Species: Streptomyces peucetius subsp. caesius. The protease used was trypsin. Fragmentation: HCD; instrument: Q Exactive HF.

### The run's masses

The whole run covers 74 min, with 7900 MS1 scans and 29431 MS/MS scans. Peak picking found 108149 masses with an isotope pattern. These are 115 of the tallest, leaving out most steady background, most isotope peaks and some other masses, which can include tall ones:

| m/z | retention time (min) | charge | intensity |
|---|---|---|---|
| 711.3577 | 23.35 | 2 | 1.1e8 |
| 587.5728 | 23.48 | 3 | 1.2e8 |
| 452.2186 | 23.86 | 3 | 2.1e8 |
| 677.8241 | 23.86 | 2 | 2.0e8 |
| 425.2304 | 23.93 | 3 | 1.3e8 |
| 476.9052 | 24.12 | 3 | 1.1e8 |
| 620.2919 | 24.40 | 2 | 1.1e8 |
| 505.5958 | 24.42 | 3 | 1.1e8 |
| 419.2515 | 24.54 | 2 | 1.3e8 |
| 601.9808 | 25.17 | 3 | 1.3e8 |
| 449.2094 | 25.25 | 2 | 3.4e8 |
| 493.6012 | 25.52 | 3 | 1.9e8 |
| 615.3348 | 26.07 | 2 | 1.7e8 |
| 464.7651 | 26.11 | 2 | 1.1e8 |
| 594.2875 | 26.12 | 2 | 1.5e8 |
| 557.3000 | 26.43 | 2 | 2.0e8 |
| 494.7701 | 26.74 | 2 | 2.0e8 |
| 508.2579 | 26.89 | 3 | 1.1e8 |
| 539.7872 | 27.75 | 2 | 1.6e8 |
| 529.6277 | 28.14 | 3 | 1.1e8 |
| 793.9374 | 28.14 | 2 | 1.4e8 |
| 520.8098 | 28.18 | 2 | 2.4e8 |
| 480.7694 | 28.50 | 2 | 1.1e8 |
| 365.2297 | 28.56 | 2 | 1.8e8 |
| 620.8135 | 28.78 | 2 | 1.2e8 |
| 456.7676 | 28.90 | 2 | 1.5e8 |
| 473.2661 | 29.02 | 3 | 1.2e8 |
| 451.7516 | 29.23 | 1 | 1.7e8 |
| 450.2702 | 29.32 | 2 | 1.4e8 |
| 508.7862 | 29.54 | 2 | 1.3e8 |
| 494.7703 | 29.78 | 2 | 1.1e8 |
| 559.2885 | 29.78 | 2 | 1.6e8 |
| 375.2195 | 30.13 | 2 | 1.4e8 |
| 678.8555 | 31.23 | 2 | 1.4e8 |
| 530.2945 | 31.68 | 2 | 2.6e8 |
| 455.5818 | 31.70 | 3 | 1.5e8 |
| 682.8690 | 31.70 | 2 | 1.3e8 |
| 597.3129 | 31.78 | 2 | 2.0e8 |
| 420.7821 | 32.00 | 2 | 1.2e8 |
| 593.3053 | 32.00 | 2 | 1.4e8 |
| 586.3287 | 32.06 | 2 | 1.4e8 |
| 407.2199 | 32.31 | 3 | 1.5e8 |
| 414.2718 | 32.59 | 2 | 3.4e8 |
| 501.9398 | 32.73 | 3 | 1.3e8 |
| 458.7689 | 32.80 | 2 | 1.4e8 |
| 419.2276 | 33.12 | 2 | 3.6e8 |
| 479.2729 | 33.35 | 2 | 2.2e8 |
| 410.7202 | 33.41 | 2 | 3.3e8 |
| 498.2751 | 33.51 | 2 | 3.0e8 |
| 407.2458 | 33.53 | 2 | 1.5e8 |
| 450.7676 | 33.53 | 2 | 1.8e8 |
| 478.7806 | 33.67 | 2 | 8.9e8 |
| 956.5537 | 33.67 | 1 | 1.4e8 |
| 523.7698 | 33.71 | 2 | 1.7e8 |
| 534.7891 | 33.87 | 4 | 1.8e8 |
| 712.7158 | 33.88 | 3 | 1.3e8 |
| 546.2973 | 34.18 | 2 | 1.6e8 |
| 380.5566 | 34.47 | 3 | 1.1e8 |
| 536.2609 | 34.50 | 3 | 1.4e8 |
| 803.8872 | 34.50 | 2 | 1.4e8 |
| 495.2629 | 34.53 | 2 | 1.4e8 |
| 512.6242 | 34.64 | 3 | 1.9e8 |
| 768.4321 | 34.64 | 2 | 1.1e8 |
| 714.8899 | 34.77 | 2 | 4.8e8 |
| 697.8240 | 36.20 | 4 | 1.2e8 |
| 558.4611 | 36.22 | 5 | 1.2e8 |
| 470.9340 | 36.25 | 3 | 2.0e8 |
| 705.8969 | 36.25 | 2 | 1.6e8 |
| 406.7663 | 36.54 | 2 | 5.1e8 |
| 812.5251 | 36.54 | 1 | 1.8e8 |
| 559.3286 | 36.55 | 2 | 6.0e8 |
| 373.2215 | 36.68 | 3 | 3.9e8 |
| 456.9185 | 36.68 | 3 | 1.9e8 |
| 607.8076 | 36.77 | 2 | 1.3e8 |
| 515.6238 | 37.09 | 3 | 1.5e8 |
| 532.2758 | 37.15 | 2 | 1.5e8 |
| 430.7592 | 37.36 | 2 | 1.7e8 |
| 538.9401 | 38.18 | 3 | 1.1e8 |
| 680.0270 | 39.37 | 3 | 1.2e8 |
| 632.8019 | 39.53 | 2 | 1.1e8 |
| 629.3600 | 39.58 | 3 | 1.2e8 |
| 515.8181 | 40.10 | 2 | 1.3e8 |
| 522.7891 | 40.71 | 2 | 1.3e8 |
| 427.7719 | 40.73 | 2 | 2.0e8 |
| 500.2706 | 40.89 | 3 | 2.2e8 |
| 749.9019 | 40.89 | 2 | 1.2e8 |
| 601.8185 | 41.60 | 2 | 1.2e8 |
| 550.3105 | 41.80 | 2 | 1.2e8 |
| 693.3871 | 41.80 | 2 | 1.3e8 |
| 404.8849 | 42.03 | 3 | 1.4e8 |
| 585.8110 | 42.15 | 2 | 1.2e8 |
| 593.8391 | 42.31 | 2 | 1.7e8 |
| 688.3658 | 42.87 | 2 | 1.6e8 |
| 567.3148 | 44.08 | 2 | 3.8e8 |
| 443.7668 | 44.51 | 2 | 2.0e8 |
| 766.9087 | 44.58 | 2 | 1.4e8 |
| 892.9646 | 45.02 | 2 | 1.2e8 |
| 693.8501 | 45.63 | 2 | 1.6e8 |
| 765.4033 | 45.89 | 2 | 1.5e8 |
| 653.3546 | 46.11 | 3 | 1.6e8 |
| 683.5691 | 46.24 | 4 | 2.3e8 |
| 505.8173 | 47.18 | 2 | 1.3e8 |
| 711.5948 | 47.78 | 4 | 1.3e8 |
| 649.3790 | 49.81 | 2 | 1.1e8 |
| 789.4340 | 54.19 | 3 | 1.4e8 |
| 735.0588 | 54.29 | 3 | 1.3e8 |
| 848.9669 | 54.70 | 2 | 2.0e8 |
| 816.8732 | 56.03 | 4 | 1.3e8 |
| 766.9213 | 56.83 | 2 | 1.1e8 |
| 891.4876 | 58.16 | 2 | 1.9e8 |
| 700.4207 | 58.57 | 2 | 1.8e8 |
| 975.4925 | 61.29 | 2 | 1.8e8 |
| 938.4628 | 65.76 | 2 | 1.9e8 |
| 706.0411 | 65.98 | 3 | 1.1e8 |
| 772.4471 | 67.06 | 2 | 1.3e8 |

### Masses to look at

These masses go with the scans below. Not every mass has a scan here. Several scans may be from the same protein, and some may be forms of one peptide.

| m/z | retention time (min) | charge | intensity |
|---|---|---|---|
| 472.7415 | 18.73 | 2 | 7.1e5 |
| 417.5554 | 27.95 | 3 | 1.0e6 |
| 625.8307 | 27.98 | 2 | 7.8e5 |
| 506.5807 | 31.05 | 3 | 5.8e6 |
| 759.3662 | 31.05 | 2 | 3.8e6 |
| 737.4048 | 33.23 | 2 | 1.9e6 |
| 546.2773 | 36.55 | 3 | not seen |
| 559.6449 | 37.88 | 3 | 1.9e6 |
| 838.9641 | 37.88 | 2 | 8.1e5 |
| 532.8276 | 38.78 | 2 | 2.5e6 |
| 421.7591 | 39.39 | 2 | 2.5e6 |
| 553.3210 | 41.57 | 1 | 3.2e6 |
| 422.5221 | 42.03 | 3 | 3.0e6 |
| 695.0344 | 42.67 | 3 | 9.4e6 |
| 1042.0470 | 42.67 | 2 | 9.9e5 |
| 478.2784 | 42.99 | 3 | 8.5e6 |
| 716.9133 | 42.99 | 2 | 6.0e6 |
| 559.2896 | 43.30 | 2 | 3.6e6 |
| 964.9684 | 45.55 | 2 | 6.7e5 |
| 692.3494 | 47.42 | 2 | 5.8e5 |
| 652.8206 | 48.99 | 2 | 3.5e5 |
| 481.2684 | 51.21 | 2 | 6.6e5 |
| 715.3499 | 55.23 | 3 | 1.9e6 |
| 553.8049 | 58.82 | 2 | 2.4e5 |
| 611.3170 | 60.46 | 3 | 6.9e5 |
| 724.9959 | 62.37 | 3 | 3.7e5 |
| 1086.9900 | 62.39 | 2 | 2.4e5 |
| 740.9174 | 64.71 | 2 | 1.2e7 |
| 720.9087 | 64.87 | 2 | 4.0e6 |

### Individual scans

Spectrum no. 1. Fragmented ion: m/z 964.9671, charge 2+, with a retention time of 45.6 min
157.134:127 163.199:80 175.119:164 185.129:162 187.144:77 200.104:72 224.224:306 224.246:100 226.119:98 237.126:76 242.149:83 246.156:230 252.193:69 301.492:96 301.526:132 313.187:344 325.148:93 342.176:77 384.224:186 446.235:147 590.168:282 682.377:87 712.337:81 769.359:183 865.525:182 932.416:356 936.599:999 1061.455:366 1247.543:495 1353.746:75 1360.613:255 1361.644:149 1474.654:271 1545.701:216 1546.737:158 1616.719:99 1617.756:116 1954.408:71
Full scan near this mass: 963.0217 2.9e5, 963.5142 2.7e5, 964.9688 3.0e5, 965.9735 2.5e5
Best match: ALQAANLWEYGHEAEAR
ID confidence: 0.99
Labelled peaks:
1247.54,y10+
1061.46,y9+
932.42,y8+
313.19,b3+
1474.65,y12+
1360.61,y11+
246.16,y2+
1545.70,y13+
384.22,b4+
769.36,y7+
175.12,y1+
185.13,b2+
446.24,y4+
157.13,a2+
1616.72,y14+
682.38,b7+
242.15,int(LQ)
712.34,y6+
200.10,int(QA)

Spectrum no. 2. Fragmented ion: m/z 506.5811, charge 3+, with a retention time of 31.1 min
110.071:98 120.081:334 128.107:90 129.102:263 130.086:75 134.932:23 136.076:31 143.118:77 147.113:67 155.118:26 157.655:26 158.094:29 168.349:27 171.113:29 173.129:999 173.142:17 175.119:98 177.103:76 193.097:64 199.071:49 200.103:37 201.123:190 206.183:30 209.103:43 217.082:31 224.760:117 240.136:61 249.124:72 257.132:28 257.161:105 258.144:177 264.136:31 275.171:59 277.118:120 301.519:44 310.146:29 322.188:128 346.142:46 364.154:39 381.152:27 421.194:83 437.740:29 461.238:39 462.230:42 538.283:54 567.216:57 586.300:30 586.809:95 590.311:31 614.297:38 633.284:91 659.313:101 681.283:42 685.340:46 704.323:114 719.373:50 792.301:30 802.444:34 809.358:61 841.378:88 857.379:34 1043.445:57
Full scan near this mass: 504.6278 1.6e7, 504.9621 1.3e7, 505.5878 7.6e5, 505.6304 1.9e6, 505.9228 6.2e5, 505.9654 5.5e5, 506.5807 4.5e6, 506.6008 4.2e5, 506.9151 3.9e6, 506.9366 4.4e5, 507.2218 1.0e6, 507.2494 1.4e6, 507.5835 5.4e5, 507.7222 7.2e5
Best match: TVFESIHAGDADQK
ID confidence: 0.99
Labelled peaks:
173.13,a2+
120.08,imm(F)
129.10,y1-H2O+
201.12,b2+
258.14,y2-NH3+
322.19,int(IHA)
277.12,int(FE)
704.32,y7+
257.16,y2-H2O+
659.31,y12++
110.07,imm(H)
633.28,y6+
841.38,y8+
421.19,y8++
130.09,y1-NH3+
249.12,int(FE-CO)
147.11,y1+
275.17,y2+
199.07,int(ES-H2O)
209.10,int(HA)
461.24,y4+
217.08,int(ES)
381.15,int(HAGD)

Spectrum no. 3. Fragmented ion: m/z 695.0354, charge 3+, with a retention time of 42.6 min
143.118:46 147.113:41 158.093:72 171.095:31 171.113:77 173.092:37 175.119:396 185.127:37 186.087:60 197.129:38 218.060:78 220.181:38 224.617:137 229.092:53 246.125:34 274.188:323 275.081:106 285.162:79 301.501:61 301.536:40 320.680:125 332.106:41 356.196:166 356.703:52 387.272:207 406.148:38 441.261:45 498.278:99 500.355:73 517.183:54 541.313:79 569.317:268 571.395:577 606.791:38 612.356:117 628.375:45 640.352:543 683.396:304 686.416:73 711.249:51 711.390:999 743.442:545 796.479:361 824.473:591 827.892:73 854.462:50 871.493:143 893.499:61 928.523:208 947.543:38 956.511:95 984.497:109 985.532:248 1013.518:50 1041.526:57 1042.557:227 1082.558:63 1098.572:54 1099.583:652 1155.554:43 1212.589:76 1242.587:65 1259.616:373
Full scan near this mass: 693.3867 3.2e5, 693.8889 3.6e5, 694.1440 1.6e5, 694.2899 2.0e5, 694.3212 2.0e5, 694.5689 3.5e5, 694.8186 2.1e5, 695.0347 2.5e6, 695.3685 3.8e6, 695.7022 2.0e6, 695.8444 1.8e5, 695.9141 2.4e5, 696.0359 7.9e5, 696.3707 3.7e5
Best match: RGGGIGAAALC[Carbamidomethyl]GGGGQGDALIVR
ID confidence: 0.99
Labelled peaks:
711.39,b9+
1099.58,y12+
824.47,b10+
571.40,y5+
743.44,y7+
640.35,b8+
175.12,y1+
1259.62,y13+
796.48,a10+
274.19,y2+
683.40,a9+
569.32,b7+
985.53,y10+
1042.56,y11+
928.52,y9+
387.27,y3+
356.20,b9++
871.49,y8+
320.68,b8++
612.36,a8+
984.50,b11+
275.08,int(C[Carbamidomethyl]GG)
498.28,b6+
956.51,a11+
285.16,b7++
218.06,int(C[Carbamidomethyl]G)
171.11,int(GI)
1212.59,b15+
500.36,y4+
686.42,y6+
158.09,y1-NH3+
1242.59,y13-NH3+
1082.56,y12-NH3+
186.09,int(GQ)
1041.53,b12+
229.09,int(GGGG)
854.46,y8-NH3+
143.12,int(GI-CO)
441.26,b5+
606.79,b15++
185.13,int(AL)

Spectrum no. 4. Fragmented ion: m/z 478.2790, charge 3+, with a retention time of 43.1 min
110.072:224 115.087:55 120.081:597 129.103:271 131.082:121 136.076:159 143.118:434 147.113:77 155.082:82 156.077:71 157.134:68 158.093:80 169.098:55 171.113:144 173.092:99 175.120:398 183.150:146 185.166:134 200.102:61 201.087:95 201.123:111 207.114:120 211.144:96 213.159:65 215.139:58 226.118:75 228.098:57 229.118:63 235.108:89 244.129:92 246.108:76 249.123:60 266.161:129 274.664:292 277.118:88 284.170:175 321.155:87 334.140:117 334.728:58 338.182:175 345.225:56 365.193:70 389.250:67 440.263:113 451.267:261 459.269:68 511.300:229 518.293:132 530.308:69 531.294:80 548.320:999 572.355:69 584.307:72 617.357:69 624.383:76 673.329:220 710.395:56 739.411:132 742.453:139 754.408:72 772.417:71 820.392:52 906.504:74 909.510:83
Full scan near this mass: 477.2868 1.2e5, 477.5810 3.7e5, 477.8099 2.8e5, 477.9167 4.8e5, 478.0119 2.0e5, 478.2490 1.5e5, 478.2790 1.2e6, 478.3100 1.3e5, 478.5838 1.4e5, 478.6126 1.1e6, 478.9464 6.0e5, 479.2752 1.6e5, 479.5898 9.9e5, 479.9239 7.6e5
Best match: AVDKITGSLPLYR
ID confidence: 0.99
Labelled peaks:
548.32,y4+
143.12,a2+
175.12,y1+
274.66,y4++
451.27,y3+
338.18,y2+
136.08,imm(Y)
171.11,b2+
321.16,y2-NH3+
531.29,y4-NH3+
158.09,y1-NH3+
246.11,int(TGS)
906.50,y8+
754.41,b8-H2O+
772.42,b8+
530.31,y4-H2O+
228.10,int(TGS-H2O)

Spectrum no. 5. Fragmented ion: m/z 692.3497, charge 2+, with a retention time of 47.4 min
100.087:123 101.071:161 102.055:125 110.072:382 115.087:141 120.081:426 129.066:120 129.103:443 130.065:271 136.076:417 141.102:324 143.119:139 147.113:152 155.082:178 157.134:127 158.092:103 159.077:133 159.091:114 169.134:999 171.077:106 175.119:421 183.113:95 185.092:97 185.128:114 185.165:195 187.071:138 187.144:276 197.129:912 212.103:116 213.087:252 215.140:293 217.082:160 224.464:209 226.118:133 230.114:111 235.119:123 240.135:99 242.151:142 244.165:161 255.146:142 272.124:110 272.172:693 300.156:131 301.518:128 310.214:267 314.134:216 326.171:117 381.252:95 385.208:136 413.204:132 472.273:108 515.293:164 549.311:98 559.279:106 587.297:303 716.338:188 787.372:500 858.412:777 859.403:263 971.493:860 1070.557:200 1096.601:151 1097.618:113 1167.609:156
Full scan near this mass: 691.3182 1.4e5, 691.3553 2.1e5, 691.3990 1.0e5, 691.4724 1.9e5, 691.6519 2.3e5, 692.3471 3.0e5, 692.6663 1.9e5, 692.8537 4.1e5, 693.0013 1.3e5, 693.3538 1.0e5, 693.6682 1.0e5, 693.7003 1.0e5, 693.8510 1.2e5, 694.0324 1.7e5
Best match: TDPVLAAEWEPR
ID confidence: 0.99
Labelled peaks:
971.49,y8+
858.41,y7+
272.17,y2+
787.37,y6+
175.12,y1+
587.30,y4+
310.21,int(PVL)
314.13,b3+
1070.56,y9+
716.34,y5+
217.08,b2+
1167.61,y10+
255.15,y2-NH3+
385.21,a4+
413.20,b4+
102.06,imm(E)
159.09,imm(W)
272.12,int(AAE)
158.09,y1-NH3+
381.25,int(PVLA)

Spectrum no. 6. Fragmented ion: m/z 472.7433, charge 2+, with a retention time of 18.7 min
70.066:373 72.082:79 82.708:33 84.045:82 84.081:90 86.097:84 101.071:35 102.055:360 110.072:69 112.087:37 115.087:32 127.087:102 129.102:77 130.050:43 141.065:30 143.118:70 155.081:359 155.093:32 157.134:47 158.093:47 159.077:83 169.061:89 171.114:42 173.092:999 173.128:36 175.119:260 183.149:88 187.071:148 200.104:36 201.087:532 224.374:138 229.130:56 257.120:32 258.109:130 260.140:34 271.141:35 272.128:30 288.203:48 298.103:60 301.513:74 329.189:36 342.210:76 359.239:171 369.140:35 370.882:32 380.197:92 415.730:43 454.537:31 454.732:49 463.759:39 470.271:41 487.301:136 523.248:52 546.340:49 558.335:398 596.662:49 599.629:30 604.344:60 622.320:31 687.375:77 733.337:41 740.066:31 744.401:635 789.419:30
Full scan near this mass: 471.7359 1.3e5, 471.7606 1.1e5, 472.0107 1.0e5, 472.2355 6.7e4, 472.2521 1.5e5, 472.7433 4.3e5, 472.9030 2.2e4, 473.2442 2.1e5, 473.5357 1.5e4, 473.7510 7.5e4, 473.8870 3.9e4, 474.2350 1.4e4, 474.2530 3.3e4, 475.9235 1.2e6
Best match: AEGEAQAIR
ID confidence: 0.99
Labelled peaks:
173.09,a2+
744.40,y7+
201.09,b2+
558.34,y5+
102.06,imm(E)
175.12,y1+
359.24,y3+
187.07,int(EG)
487.30,y4+
258.11,b3+
169.06,int(EG-H2O)
86.10,imm(L/I)
159.08,int(EG-CO)
84.05,imm(E-H2O)
687.38,y6+
342.21,y3-NH3+
288.20,y2+
158.09,y1-NH3+
470.27,y4-NH3+
112.09,imm(R-NH3)
200.10,int(AQ)
369.14,b4-H2O+
271.14,int(AQA)
101.07,imm(Q)

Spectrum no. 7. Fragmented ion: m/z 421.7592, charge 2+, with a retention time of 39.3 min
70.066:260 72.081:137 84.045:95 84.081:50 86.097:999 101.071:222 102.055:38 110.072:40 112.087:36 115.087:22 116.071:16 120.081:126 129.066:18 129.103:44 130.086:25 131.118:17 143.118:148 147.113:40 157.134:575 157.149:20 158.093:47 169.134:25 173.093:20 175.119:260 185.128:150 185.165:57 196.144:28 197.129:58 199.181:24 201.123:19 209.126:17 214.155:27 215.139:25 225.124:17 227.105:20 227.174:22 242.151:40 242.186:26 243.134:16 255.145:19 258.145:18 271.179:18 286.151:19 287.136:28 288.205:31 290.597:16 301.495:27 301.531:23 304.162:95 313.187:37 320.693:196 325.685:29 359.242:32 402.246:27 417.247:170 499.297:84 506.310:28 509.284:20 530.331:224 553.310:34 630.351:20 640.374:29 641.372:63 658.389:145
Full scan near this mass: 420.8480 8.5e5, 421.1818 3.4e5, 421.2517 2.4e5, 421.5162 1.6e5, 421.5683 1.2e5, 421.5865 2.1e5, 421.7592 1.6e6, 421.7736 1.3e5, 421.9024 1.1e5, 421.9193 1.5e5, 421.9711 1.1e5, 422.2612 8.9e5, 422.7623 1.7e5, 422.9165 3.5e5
Best match: ALQLLER
ID confidence: 0.98
Labelled peaks:
86.10,imm(L/I)
157.13,a2+
175.12,y1+
530.33,y4+
101.07,imm(Q)
320.69,y5-H2O++
417.25,y3+
185.13,b2+
658.39,y5+
304.16,y2+
84.05,imm(E-H2O)
158.09,y1-NH3+
242.15,int(LQ)
102.06,imm(E)
313.19,b3+
112.09,imm(R-NH3)
640.37,y5-H2O+
287.14,y2-NH3+
214.16,int(LQ-CO)
215.14,int(LE-CO)
199.18,int(LL-CO)
227.17,int(LL)
286.15,y2-H2O+
225.12,int(LE-H2O)
243.13,int(LE)

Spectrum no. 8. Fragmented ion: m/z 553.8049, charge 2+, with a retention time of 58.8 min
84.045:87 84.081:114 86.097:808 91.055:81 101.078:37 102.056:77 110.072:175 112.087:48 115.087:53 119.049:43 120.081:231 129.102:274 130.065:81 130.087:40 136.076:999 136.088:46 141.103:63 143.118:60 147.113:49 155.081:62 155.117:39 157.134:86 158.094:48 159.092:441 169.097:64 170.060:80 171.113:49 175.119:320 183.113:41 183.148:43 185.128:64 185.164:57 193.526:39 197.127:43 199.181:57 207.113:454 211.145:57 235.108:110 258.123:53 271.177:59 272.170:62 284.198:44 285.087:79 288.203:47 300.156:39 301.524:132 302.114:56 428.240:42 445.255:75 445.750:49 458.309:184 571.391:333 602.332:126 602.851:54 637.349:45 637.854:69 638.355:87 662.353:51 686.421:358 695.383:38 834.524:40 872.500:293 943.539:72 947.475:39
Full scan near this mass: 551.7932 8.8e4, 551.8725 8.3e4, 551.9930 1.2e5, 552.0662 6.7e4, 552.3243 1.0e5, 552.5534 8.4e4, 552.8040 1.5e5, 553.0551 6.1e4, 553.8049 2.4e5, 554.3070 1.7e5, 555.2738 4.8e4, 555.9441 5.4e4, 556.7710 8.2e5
Best match: YAWDLAVLR
ID confidence: 0.99
Labelled peaks:
136.08,imm(Y)
86.10,imm(L/I)
207.11,a2+
159.09,imm(W)
686.42,y6+
571.39,y5+
175.12,y1+
872.50,y7+
458.31,y4+
235.11,b2+
157.13,int(LA-CO)
943.54,y8+
185.13,int(LA)
143.12,int(AV-CO)
271.18,y2-NH3+
302.11,int(WD)
258.12,int(AW)
171.11,int(AV)
158.09,y1-NH3+
112.09,imm(R-NH3)
288.20,y2+
284.20,int(LAV)
428.24,y7-NH3++
300.16,int(DLA)

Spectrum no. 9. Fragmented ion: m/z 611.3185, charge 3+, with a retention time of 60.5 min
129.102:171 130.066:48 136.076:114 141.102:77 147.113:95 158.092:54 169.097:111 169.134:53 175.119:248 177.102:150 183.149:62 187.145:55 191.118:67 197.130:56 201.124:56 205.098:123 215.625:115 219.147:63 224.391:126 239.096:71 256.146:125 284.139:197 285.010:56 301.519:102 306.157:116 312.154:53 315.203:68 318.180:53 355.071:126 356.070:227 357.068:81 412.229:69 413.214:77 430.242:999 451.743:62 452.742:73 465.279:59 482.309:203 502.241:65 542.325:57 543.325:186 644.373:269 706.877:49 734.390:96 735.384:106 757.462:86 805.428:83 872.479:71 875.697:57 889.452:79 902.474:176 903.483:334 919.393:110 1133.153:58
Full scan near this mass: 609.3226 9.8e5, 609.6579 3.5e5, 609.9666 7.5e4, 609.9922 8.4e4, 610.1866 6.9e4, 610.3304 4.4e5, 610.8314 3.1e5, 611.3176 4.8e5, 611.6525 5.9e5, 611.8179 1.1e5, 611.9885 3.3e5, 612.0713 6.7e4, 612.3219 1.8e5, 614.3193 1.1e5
Best match: GVPWFASNTDLTIPSAR
ID confidence: 0.90
Labelled peaks:
430.24,y4+
644.37,y6+
175.12,y1+
543.33,y5+
129.10,a2+
215.63,y4++
757.46,y7+
413.21,y4-NH3+
872.48,y8+
412.23,y4-H2O+
502.24,int(PWFA)
158.09,y1-NH3+

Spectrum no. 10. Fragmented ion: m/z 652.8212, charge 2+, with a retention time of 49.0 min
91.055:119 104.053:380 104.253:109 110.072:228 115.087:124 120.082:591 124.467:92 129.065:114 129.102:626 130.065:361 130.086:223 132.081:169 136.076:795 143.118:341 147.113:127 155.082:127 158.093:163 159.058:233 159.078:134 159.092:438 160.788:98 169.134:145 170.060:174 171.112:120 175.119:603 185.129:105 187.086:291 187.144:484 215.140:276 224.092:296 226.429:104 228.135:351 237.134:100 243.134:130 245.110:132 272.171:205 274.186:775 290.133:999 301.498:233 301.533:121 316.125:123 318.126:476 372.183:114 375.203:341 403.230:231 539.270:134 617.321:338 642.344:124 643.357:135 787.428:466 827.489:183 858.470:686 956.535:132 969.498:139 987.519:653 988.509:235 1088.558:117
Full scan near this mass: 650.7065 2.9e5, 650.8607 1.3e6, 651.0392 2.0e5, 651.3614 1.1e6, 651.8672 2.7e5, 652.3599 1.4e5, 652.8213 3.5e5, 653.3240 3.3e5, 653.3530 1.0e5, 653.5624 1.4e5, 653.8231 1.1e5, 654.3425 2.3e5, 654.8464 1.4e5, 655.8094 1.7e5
Best match: MWEAGLVDEVR
ID confidence: 0.99
Labelled peaks:
290.13,a2+
274.19,y2+
858.47,y8+
987.52,y9+
175.12,y1+
318.13,b2+
787.43,y7+
159.09,imm(W)
104.05,imm(M)
143.12,int(GL-CO)
617.32,y5+
403.23,y3+
158.09,y1-NH3+
969.50,y9-H2O+
171.11,int(GL)
129.07,int(AG)

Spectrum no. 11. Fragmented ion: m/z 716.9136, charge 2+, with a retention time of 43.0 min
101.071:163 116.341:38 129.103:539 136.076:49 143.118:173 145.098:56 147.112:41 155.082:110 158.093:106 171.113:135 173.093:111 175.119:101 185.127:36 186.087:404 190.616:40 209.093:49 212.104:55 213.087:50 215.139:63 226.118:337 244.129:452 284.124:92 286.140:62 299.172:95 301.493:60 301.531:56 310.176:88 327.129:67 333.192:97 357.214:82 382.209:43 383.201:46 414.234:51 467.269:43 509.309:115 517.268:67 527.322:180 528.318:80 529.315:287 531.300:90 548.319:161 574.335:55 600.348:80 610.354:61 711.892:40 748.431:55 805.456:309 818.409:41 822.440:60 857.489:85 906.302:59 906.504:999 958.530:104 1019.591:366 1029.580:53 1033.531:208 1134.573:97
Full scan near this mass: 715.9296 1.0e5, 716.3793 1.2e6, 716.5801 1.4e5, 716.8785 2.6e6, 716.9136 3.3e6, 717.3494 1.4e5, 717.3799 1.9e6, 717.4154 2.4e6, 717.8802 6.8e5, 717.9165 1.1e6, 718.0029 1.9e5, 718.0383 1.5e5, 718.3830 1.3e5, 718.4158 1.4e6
Same neutral mass as scan 4, at another charge and at about the same time. Recurring here: that scan's b2+, y1+, y4+ and y8+.
Best match: AVDKITGSLPLYR
ID confidence: 0.99
Labelled peaks:
906.50,y8+
244.13,int(DK)
1019.59,y9+
805.46,y7+
527.32,b5+
143.12,a2+
548.32,y4+
171.11,b2+
509.31,b5-H2O+
158.09,y1-NH3+
175.12,y1+
531.30,y4-NH3+
357.21,int(DKI)
215.14,int(IT)
286.14,b3+
610.35,b6-H2O+
748.43,y6+
414.23,b4+
136.08,imm(Y)

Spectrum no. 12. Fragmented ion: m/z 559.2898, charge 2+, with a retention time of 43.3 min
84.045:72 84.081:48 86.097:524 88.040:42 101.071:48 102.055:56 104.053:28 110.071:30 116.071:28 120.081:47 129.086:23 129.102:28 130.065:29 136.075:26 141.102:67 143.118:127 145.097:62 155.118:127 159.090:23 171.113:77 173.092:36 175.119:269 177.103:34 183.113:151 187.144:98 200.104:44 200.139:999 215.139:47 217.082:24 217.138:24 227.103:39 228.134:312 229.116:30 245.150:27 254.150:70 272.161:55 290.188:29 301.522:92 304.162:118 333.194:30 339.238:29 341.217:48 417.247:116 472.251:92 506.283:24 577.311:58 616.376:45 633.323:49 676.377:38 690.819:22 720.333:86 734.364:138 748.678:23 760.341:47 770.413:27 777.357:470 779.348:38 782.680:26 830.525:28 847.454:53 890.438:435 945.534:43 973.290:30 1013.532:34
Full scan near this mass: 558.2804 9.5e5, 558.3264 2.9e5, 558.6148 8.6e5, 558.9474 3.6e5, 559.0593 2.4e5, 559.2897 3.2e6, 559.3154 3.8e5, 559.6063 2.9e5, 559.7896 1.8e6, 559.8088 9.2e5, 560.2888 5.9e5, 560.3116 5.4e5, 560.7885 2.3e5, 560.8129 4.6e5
Best match: NIIGGMDLER
ID confidence: 0.99
Labelled peaks:
200.14,a2+
86.10,imm(L/I)
777.36,y7+
890.44,y8+
228.13,b2+
175.12,y1+
143.12,int(IG-CO)
304.16,y2+
417.25,y3+
720.33,y6+
171.11,int(IG)
84.05,imm(E-H2O)
102.06,imm(E)
341.22,b3+
760.34,y7-NH3+
88.04,imm(D)
104.05,imm(M)

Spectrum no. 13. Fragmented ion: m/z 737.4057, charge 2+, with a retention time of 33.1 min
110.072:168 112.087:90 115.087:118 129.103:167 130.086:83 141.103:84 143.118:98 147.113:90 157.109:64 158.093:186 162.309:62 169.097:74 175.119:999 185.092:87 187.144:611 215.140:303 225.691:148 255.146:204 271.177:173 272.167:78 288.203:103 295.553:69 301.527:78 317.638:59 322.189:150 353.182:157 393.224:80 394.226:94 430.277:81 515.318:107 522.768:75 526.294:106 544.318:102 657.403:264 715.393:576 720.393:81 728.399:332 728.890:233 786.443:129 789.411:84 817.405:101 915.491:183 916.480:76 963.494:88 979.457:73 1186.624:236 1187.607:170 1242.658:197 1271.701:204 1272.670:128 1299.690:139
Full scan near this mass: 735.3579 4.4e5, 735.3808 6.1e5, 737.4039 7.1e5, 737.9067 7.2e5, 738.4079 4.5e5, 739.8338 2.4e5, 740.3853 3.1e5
Best match: TLTSREEINAALR
ID confidence: 0.99
Labelled peaks:
175.12,y1+
187.14,a2+
728.40,prec-H2O++
215.14,b2+
657.40,y6+
728.89,prec-NH3++
1271.70,a12+
1242.66,y11-NH3+
158.09,y1-NH3+
915.49,y8+
271.18,y2-NH3+
1299.69,b12+
786.44,y7+
288.20,y2+
544.32,y5+
817.41,b7+
112.09,imm(R-NH3)
789.41,a7+
430.28,y4+
522.77,b9++
157.11,y1-H2O+

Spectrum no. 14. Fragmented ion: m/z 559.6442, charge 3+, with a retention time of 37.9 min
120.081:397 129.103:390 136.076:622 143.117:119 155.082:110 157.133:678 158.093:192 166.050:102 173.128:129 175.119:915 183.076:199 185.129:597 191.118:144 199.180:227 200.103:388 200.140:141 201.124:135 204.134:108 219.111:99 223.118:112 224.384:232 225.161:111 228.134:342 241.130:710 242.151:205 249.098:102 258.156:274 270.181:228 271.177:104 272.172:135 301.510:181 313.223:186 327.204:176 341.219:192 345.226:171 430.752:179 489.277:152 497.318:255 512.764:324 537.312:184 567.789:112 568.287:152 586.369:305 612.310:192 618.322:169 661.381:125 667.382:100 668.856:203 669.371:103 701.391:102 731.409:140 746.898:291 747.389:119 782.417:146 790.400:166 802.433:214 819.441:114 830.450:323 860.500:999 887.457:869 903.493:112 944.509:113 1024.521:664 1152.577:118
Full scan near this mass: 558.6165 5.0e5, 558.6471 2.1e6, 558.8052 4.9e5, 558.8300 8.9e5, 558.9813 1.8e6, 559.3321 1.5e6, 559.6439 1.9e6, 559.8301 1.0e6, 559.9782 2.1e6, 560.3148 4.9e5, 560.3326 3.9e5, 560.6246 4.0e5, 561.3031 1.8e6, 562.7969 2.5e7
Best match: LAGVLAQHGEDQLAVR
ID confidence: 0.99
Labelled peaks:
175.12,y1+
887.46,y8+
157.13,a2+
1024.52,y9+
185.13,b2+
200.10,int(AQ)
228.13,int(AGV)
512.76,y9++
586.37,y5+
746.90,y14++
270.18,int(GVL)
242.15,b3+
668.86,y12++
158.09,y1-NH3+
341.22,b4+
612.31,y11++
313.22,a4+
345.23,y3+
568.29,y10-H2O++ M+1
782.42,y15++
1152.58,y10+
567.79,y10-H2O++
701.39,y6+

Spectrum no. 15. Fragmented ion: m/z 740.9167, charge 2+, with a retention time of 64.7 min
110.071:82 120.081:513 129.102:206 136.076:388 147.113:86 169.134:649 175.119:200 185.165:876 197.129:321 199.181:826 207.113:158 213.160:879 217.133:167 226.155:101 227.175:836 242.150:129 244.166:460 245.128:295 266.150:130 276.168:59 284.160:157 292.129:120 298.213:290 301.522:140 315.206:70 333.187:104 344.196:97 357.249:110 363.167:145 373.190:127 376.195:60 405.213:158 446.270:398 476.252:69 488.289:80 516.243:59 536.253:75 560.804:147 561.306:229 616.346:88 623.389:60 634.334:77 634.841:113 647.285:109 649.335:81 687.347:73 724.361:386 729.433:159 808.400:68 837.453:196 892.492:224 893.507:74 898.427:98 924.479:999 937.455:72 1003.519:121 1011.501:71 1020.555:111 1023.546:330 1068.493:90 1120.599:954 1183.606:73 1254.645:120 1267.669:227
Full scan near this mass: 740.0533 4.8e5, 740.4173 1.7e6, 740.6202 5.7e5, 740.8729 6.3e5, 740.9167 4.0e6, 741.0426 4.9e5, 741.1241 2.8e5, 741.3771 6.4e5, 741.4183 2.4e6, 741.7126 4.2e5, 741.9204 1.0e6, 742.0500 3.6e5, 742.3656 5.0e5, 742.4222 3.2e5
Best match: LLAYQYLQMLPK
ID confidence: 0.99
Labelled peaks:
227.18,b2+
199.18,a2+
244.17,y2+
136.08,imm(Y)
298.21,b3+
892.49,y7+
129.10,y1-H2O+
729.43,y6+
405.21,int(QYL)
363.17,int(AYQ)
373.19,int(LQM)
1003.52,y8-NH3+
1254.65,y10+
1020.56,y8+
357.25,y3+
226.16,y2-H2O+
616.35,y5+
147.11,y1+
488.29,y4+
536.25,int(YLQM)
1183.61,y9+
476.25,int(LAYQ)

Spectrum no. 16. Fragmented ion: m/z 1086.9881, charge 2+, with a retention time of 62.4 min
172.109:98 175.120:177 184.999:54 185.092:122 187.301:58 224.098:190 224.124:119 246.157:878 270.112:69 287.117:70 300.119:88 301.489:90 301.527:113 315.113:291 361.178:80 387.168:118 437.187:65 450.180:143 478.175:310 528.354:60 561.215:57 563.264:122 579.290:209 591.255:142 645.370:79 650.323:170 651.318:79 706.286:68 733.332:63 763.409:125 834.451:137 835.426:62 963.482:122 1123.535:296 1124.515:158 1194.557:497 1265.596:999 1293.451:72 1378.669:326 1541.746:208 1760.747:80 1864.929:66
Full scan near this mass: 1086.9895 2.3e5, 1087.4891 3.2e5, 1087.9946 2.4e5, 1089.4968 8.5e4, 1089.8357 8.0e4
Best match: TTDPGC[Carbamidomethyl]YIAAC[Carbamidomethyl]EALAAFDAR
ID confidence: 0.99
Labelled peaks:
1265.60,y12+
246.16,y2+
1194.56,y11+
1378.67,y13+
478.18,int(PGC[Carbamidomethyl]Y)
1123.54,y10+
315.11,int(PGC[Carbamidomethyl])
579.29,y5+
1541.75,y14+
175.12,y1+
650.32,y6+
834.45,y8+
763.41,y7+
963.48,y9+
185.09,b2-H2O+
300.12,b3-H2O+
361.18,y3+
437.19,int(C[Carbamidomethyl]YI)

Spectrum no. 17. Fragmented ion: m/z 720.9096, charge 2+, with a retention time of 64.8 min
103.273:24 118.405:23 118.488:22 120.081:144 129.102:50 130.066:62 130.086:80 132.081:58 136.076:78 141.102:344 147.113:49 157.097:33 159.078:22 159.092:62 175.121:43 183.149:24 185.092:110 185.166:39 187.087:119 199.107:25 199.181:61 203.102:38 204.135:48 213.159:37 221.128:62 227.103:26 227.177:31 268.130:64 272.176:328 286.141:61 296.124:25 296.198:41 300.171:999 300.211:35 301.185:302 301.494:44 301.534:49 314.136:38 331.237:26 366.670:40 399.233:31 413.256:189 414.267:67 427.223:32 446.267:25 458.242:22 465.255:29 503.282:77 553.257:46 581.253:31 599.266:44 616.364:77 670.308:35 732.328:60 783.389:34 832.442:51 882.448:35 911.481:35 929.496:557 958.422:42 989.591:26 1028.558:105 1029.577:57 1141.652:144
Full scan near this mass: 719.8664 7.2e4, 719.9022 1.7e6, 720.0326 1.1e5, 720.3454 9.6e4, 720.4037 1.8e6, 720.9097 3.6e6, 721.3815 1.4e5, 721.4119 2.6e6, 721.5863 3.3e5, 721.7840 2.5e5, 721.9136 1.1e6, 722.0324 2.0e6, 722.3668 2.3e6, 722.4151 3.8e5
Best match: LWIVPSEIGDALK
ID confidence: 0.99
Labelled peaks:
300.17,b2+
929.50,y9+
272.18,a2+
413.26,b3+
1141.65,y11+
185.09,int(PS)
1028.56,y10+
130.09,y1-NH3+
616.36,y6+
503.28,y5+
159.09,imm(W)
286.14,int(IGD)
832.44,y8+
129.10,y1-H2O+
147.11,y1+
599.27,int(PSEIGD)
185.17,int(IV-CO)
314.14,int(PSE)
213.16,int(IV)
911.48,y9-H2O+
157.10,int(PS-CO)
427.22,int(PSEI)
465.26,y9++
331.24,y3+
296.12,int(PSE-H2O)
446.27,y4+

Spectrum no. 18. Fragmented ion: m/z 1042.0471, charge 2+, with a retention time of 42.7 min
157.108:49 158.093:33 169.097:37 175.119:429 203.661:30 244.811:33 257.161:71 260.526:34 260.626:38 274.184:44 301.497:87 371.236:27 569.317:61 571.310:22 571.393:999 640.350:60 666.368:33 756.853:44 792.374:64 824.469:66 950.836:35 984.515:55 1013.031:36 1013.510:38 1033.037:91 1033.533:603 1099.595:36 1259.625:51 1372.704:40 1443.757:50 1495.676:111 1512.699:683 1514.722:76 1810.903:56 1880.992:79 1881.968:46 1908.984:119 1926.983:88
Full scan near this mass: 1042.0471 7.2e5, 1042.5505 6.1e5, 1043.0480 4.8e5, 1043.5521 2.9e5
Same neutral mass as scan 3, in a different charge state and at about the same time. The peaks in common include that scan's b8+, b10+, b11+, y1+, y2+, y5+, y12+ and y13+.
Best match: RGGGIGAAALC[Carbamidomethyl]GGGGQGDALIVR
ID confidence: 0.90
Labelled peaks:
571.39,y5+
1512.70,b18+
1033.53,prec-NH3++
175.12,y1+
1908.98,b22+
1495.68,b18-NH3+
1033.04,prec-H2O++
1926.98,y22+
1880.99,a22+
257.16,y2-NH3+
824.47,b10+
792.37,b19++
569.32,b7+
640.35,b8+
984.52,b11+
1259.63,y13+
1443.76,y15+
157.11,y1-H2O+
274.18,y2+
756.85,b18++
1372.70,y14+
1099.60,y12+
158.09,y1-NH3+

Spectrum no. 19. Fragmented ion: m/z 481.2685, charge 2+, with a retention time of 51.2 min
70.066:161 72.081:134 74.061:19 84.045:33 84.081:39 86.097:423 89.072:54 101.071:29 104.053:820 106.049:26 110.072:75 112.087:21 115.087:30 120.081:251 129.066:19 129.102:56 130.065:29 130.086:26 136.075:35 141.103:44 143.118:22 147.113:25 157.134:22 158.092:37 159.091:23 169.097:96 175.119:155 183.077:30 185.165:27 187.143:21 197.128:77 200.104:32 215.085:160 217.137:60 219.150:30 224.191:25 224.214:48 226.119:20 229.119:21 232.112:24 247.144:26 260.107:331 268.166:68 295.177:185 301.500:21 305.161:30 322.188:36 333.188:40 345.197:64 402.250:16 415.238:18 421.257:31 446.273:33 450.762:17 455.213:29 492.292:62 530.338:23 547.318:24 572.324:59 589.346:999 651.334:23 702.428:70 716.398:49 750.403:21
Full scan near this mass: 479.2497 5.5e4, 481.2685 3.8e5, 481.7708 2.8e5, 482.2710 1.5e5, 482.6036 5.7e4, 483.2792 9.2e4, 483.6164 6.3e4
Best match: AGMLPAVFR
ID confidence: 0.99
Labelled peaks:
589.35,y5+
104.05,imm(M)
86.10,imm(L/I)
260.11,b3+
120.08,imm(F)
295.18,y5++
70.07,imm(P)
175.12,y1+
72.08,imm(V)
169.10,int(PA)
702.43,y6+
268.17,int(PAV)
492.29,y4+
572.32,y5-NH3+
141.10,int(PA-CO)
158.09,y1-NH3+
322.19,y2+
421.26,y3+
305.16,y2-NH3+
219.15,int(VF-CO)
101.07,a2+
247.14,int(VF)
232.11,a3+
112.09,imm(R-NH3)
129.07,b2+
415.24,int(PAVF)

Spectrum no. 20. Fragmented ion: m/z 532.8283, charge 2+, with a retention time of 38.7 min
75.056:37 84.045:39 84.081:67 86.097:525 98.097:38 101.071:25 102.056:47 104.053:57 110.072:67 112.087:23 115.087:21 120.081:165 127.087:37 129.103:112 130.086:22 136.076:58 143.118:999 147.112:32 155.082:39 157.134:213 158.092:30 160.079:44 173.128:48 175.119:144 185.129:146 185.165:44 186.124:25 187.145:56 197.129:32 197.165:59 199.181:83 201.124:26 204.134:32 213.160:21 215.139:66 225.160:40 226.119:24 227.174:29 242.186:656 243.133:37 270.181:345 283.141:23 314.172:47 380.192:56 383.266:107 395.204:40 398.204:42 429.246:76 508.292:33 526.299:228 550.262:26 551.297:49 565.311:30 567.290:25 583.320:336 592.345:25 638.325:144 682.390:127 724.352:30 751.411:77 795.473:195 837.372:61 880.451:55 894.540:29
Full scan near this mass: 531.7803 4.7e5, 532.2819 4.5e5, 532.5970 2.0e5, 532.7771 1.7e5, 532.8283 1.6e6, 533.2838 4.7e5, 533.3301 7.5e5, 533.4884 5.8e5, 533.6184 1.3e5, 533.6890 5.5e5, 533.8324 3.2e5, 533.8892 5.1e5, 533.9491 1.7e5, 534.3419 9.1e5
Best match: no reliable match
Part of the spectrum fits: ALEISGVGYR [z=2] - y1+ 175.12, b2+ 185.13, b3+ 314.17, y3+ 395.20, y5+ 551.30, y6+ 638.33, y7+ 751.41, y8+ 880.45

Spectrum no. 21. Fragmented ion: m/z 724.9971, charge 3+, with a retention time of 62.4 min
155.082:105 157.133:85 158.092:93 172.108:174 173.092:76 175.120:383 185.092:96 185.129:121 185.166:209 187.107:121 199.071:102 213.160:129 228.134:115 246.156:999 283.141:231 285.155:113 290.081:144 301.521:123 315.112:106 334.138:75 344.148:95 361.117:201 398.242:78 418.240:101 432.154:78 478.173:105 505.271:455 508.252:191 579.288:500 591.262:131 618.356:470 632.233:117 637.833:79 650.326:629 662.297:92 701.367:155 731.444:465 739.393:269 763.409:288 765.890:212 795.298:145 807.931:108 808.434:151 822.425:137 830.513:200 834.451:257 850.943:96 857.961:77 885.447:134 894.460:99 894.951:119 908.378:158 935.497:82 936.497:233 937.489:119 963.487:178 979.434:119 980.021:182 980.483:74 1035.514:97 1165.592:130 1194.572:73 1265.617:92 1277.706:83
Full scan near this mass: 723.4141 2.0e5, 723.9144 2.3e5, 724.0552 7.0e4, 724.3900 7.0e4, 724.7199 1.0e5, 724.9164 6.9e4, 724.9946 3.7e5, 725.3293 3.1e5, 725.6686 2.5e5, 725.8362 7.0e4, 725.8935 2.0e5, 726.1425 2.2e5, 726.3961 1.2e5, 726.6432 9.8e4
Same neutral mass as scan 16, in a different charge state and at about the same time. Shared peaks include that scan's y2+, y5+, y6+, y7+, y8+, y9+, y11+ and y12+.
Best match: TTDPGC[Carbamidomethyl]YIAAC[Carbamidomethyl]EALAAFDAR
ID confidence: 0.99
Labelled peaks:
246.16,y2+
650.33,y6+
579.29,y5+
175.12,y1+
763.41,y7+
834.45,y8+
361.12,int(AC[Carbamidomethyl]E)
508.25,y4+
963.49,y9+
908.38,b8+
795.30,b7+
591.26,int(PGC[Carbamidomethyl]YI)
979.43,b9+
632.23,b6+
315.11,int(PGC[Carbamidomethyl])
478.17,int(PGC[Carbamidomethyl]Y)
185.09,b2-H2O+
158.09,y1-NH3+
662.30,int(PGC[Carbamidomethyl]YIA)
1265.62,y12+
432.15,int(AAC[Carbamidomethyl]E)
334.14,int(AFD)
1194.57,y11+

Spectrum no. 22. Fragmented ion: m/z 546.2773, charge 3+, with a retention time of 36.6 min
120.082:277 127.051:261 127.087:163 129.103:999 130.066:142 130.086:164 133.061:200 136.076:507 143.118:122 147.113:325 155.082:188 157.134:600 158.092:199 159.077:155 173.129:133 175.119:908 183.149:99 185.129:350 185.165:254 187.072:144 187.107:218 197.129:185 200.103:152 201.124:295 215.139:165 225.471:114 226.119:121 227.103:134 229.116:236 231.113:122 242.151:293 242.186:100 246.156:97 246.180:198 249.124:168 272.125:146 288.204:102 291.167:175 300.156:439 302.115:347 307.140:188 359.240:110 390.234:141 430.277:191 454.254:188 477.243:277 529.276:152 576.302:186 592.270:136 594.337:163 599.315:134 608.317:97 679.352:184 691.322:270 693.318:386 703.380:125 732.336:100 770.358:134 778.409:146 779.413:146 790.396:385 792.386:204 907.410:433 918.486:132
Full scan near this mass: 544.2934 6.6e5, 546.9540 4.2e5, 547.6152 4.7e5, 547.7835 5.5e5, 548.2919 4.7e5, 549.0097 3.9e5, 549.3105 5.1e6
Best match: no reliable match

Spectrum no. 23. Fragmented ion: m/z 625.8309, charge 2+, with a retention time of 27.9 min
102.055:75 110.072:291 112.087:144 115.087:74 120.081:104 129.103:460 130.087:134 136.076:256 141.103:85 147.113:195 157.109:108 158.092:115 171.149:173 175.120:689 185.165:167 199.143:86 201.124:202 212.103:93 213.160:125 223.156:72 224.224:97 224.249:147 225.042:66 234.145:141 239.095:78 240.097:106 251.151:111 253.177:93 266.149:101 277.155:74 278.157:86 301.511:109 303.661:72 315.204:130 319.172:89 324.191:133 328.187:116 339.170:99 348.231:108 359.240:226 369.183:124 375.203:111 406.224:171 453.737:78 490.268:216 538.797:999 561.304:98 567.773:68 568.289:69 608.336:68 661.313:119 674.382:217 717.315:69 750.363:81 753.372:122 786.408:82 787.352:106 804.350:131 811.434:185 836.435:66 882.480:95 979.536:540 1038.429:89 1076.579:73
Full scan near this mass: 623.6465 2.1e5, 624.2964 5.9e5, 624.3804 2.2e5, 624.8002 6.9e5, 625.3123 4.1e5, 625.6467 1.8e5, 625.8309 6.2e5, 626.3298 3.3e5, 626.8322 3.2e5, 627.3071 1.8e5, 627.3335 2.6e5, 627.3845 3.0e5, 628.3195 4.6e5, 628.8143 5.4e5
Best match: SSPPAHLSDAIR
ID confidence: 0.99
Labelled peaks:
538.80,y10++
175.12,y1+
979.54,y9+
110.07,imm(H)
359.24,y3+
674.38,y6+
490.27,y9++
201.12,int(LS)
811.43,y7+
406.22,y7++
112.09,imm(R-NH3)
369.18,b4+
158.09,y1-NH3+
251.15,int(HL)
157.11,y1-H2O+
266.15,int(PPA)
561.30,y5+
882.48,y8+
1076.58,y10+
223.16,int(HL-CO)

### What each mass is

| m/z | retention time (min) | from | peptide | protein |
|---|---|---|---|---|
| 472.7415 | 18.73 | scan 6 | AEGEAQAIR | SPFH/Band 7/PHB domain protein (A0ABY6I319) |
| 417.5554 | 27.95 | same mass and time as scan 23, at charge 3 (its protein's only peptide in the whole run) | SSPPAHLSDAIR | dnrN (rests on one peptide) |
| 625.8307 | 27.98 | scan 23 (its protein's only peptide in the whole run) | SSPPAHLSDAIR | dnrN (rests on one peptide) |
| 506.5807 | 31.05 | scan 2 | TVFESIHAGDADQK | SPFH/Band 7/PHB domain protein (A0ABY6I319) |
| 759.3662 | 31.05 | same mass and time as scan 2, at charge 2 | TVFESIHAGDADQK | SPFH/Band 7/PHB domain protein (A0ABY6I319) |
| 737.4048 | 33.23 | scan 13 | TLTSREEINAALR | SPFH/Band 7/PHB domain protein (A0ABY6I319) |
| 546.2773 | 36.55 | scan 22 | unknown | - |
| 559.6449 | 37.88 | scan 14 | LAGVLAQHGEDQLAVR | - |
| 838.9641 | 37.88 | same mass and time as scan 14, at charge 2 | LAGVLAQHGEDQLAVR | - |
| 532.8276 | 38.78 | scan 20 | unknown | - |
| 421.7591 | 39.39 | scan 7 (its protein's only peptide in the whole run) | ALQLLER | ATP-binding cassette domain-containing protein (A0ABY6IB39) (rests on one peptide) |
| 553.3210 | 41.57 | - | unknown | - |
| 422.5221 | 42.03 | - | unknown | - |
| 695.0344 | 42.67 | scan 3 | RGGGIGAAALC[Carbamidomethyl]GGGGQGDALIVR | - |
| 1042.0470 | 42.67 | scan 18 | RGGGIGAAALC[Carbamidomethyl]GGGGQGDALIVR | - |
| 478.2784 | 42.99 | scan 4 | AVDKITGSLPLYR | - |
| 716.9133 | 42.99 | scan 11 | AVDKITGSLPLYR | - |
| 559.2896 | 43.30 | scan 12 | NIIGGMDLER | SPFH/Band 7/PHB domain protein (A0ABY6I319) |
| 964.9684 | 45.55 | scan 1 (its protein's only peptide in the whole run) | ALQAANLWEYGHEAEAR | SEC-C domain-containing protein (A0ABY6I8J0) (rests on one peptide) |
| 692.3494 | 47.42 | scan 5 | TDPVLAAEWEPR | - |
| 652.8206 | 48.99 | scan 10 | MWEAGLVDEVR | miaA |
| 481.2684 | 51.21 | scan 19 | AGMLPAVFR | - |
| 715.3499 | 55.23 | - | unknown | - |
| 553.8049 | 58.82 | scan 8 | YAWDLAVLR | - |
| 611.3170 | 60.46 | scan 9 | GVPWFASNTDLTIPSAR | - |
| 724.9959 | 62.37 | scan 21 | TTDPGC[Carbamidomethyl]YIAAC[Carbamidomethyl]EALAAFDAR | - |
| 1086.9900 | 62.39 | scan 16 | TTDPGC[Carbamidomethyl]YIAAC[Carbamidomethyl]EALAAFDAR | - |
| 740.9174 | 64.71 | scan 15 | LLAYQYLQMLPK | SPFH/Band 7/PHB domain protein (A0ABY6I319) |
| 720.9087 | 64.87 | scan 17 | LWIVPSEIGDALK | SPFH/Band 7/PHB domain protein (A0ABY6I319) |

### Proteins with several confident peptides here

- Scans 2, 6, 12, 13, 15 and 17: 6 peptides of SPFH/Band 7/PHB domain protein (OGH68_07795, A0ABY6I319). These scans cover residues 121-143, 225-259 and 268-280 of its 322 residues.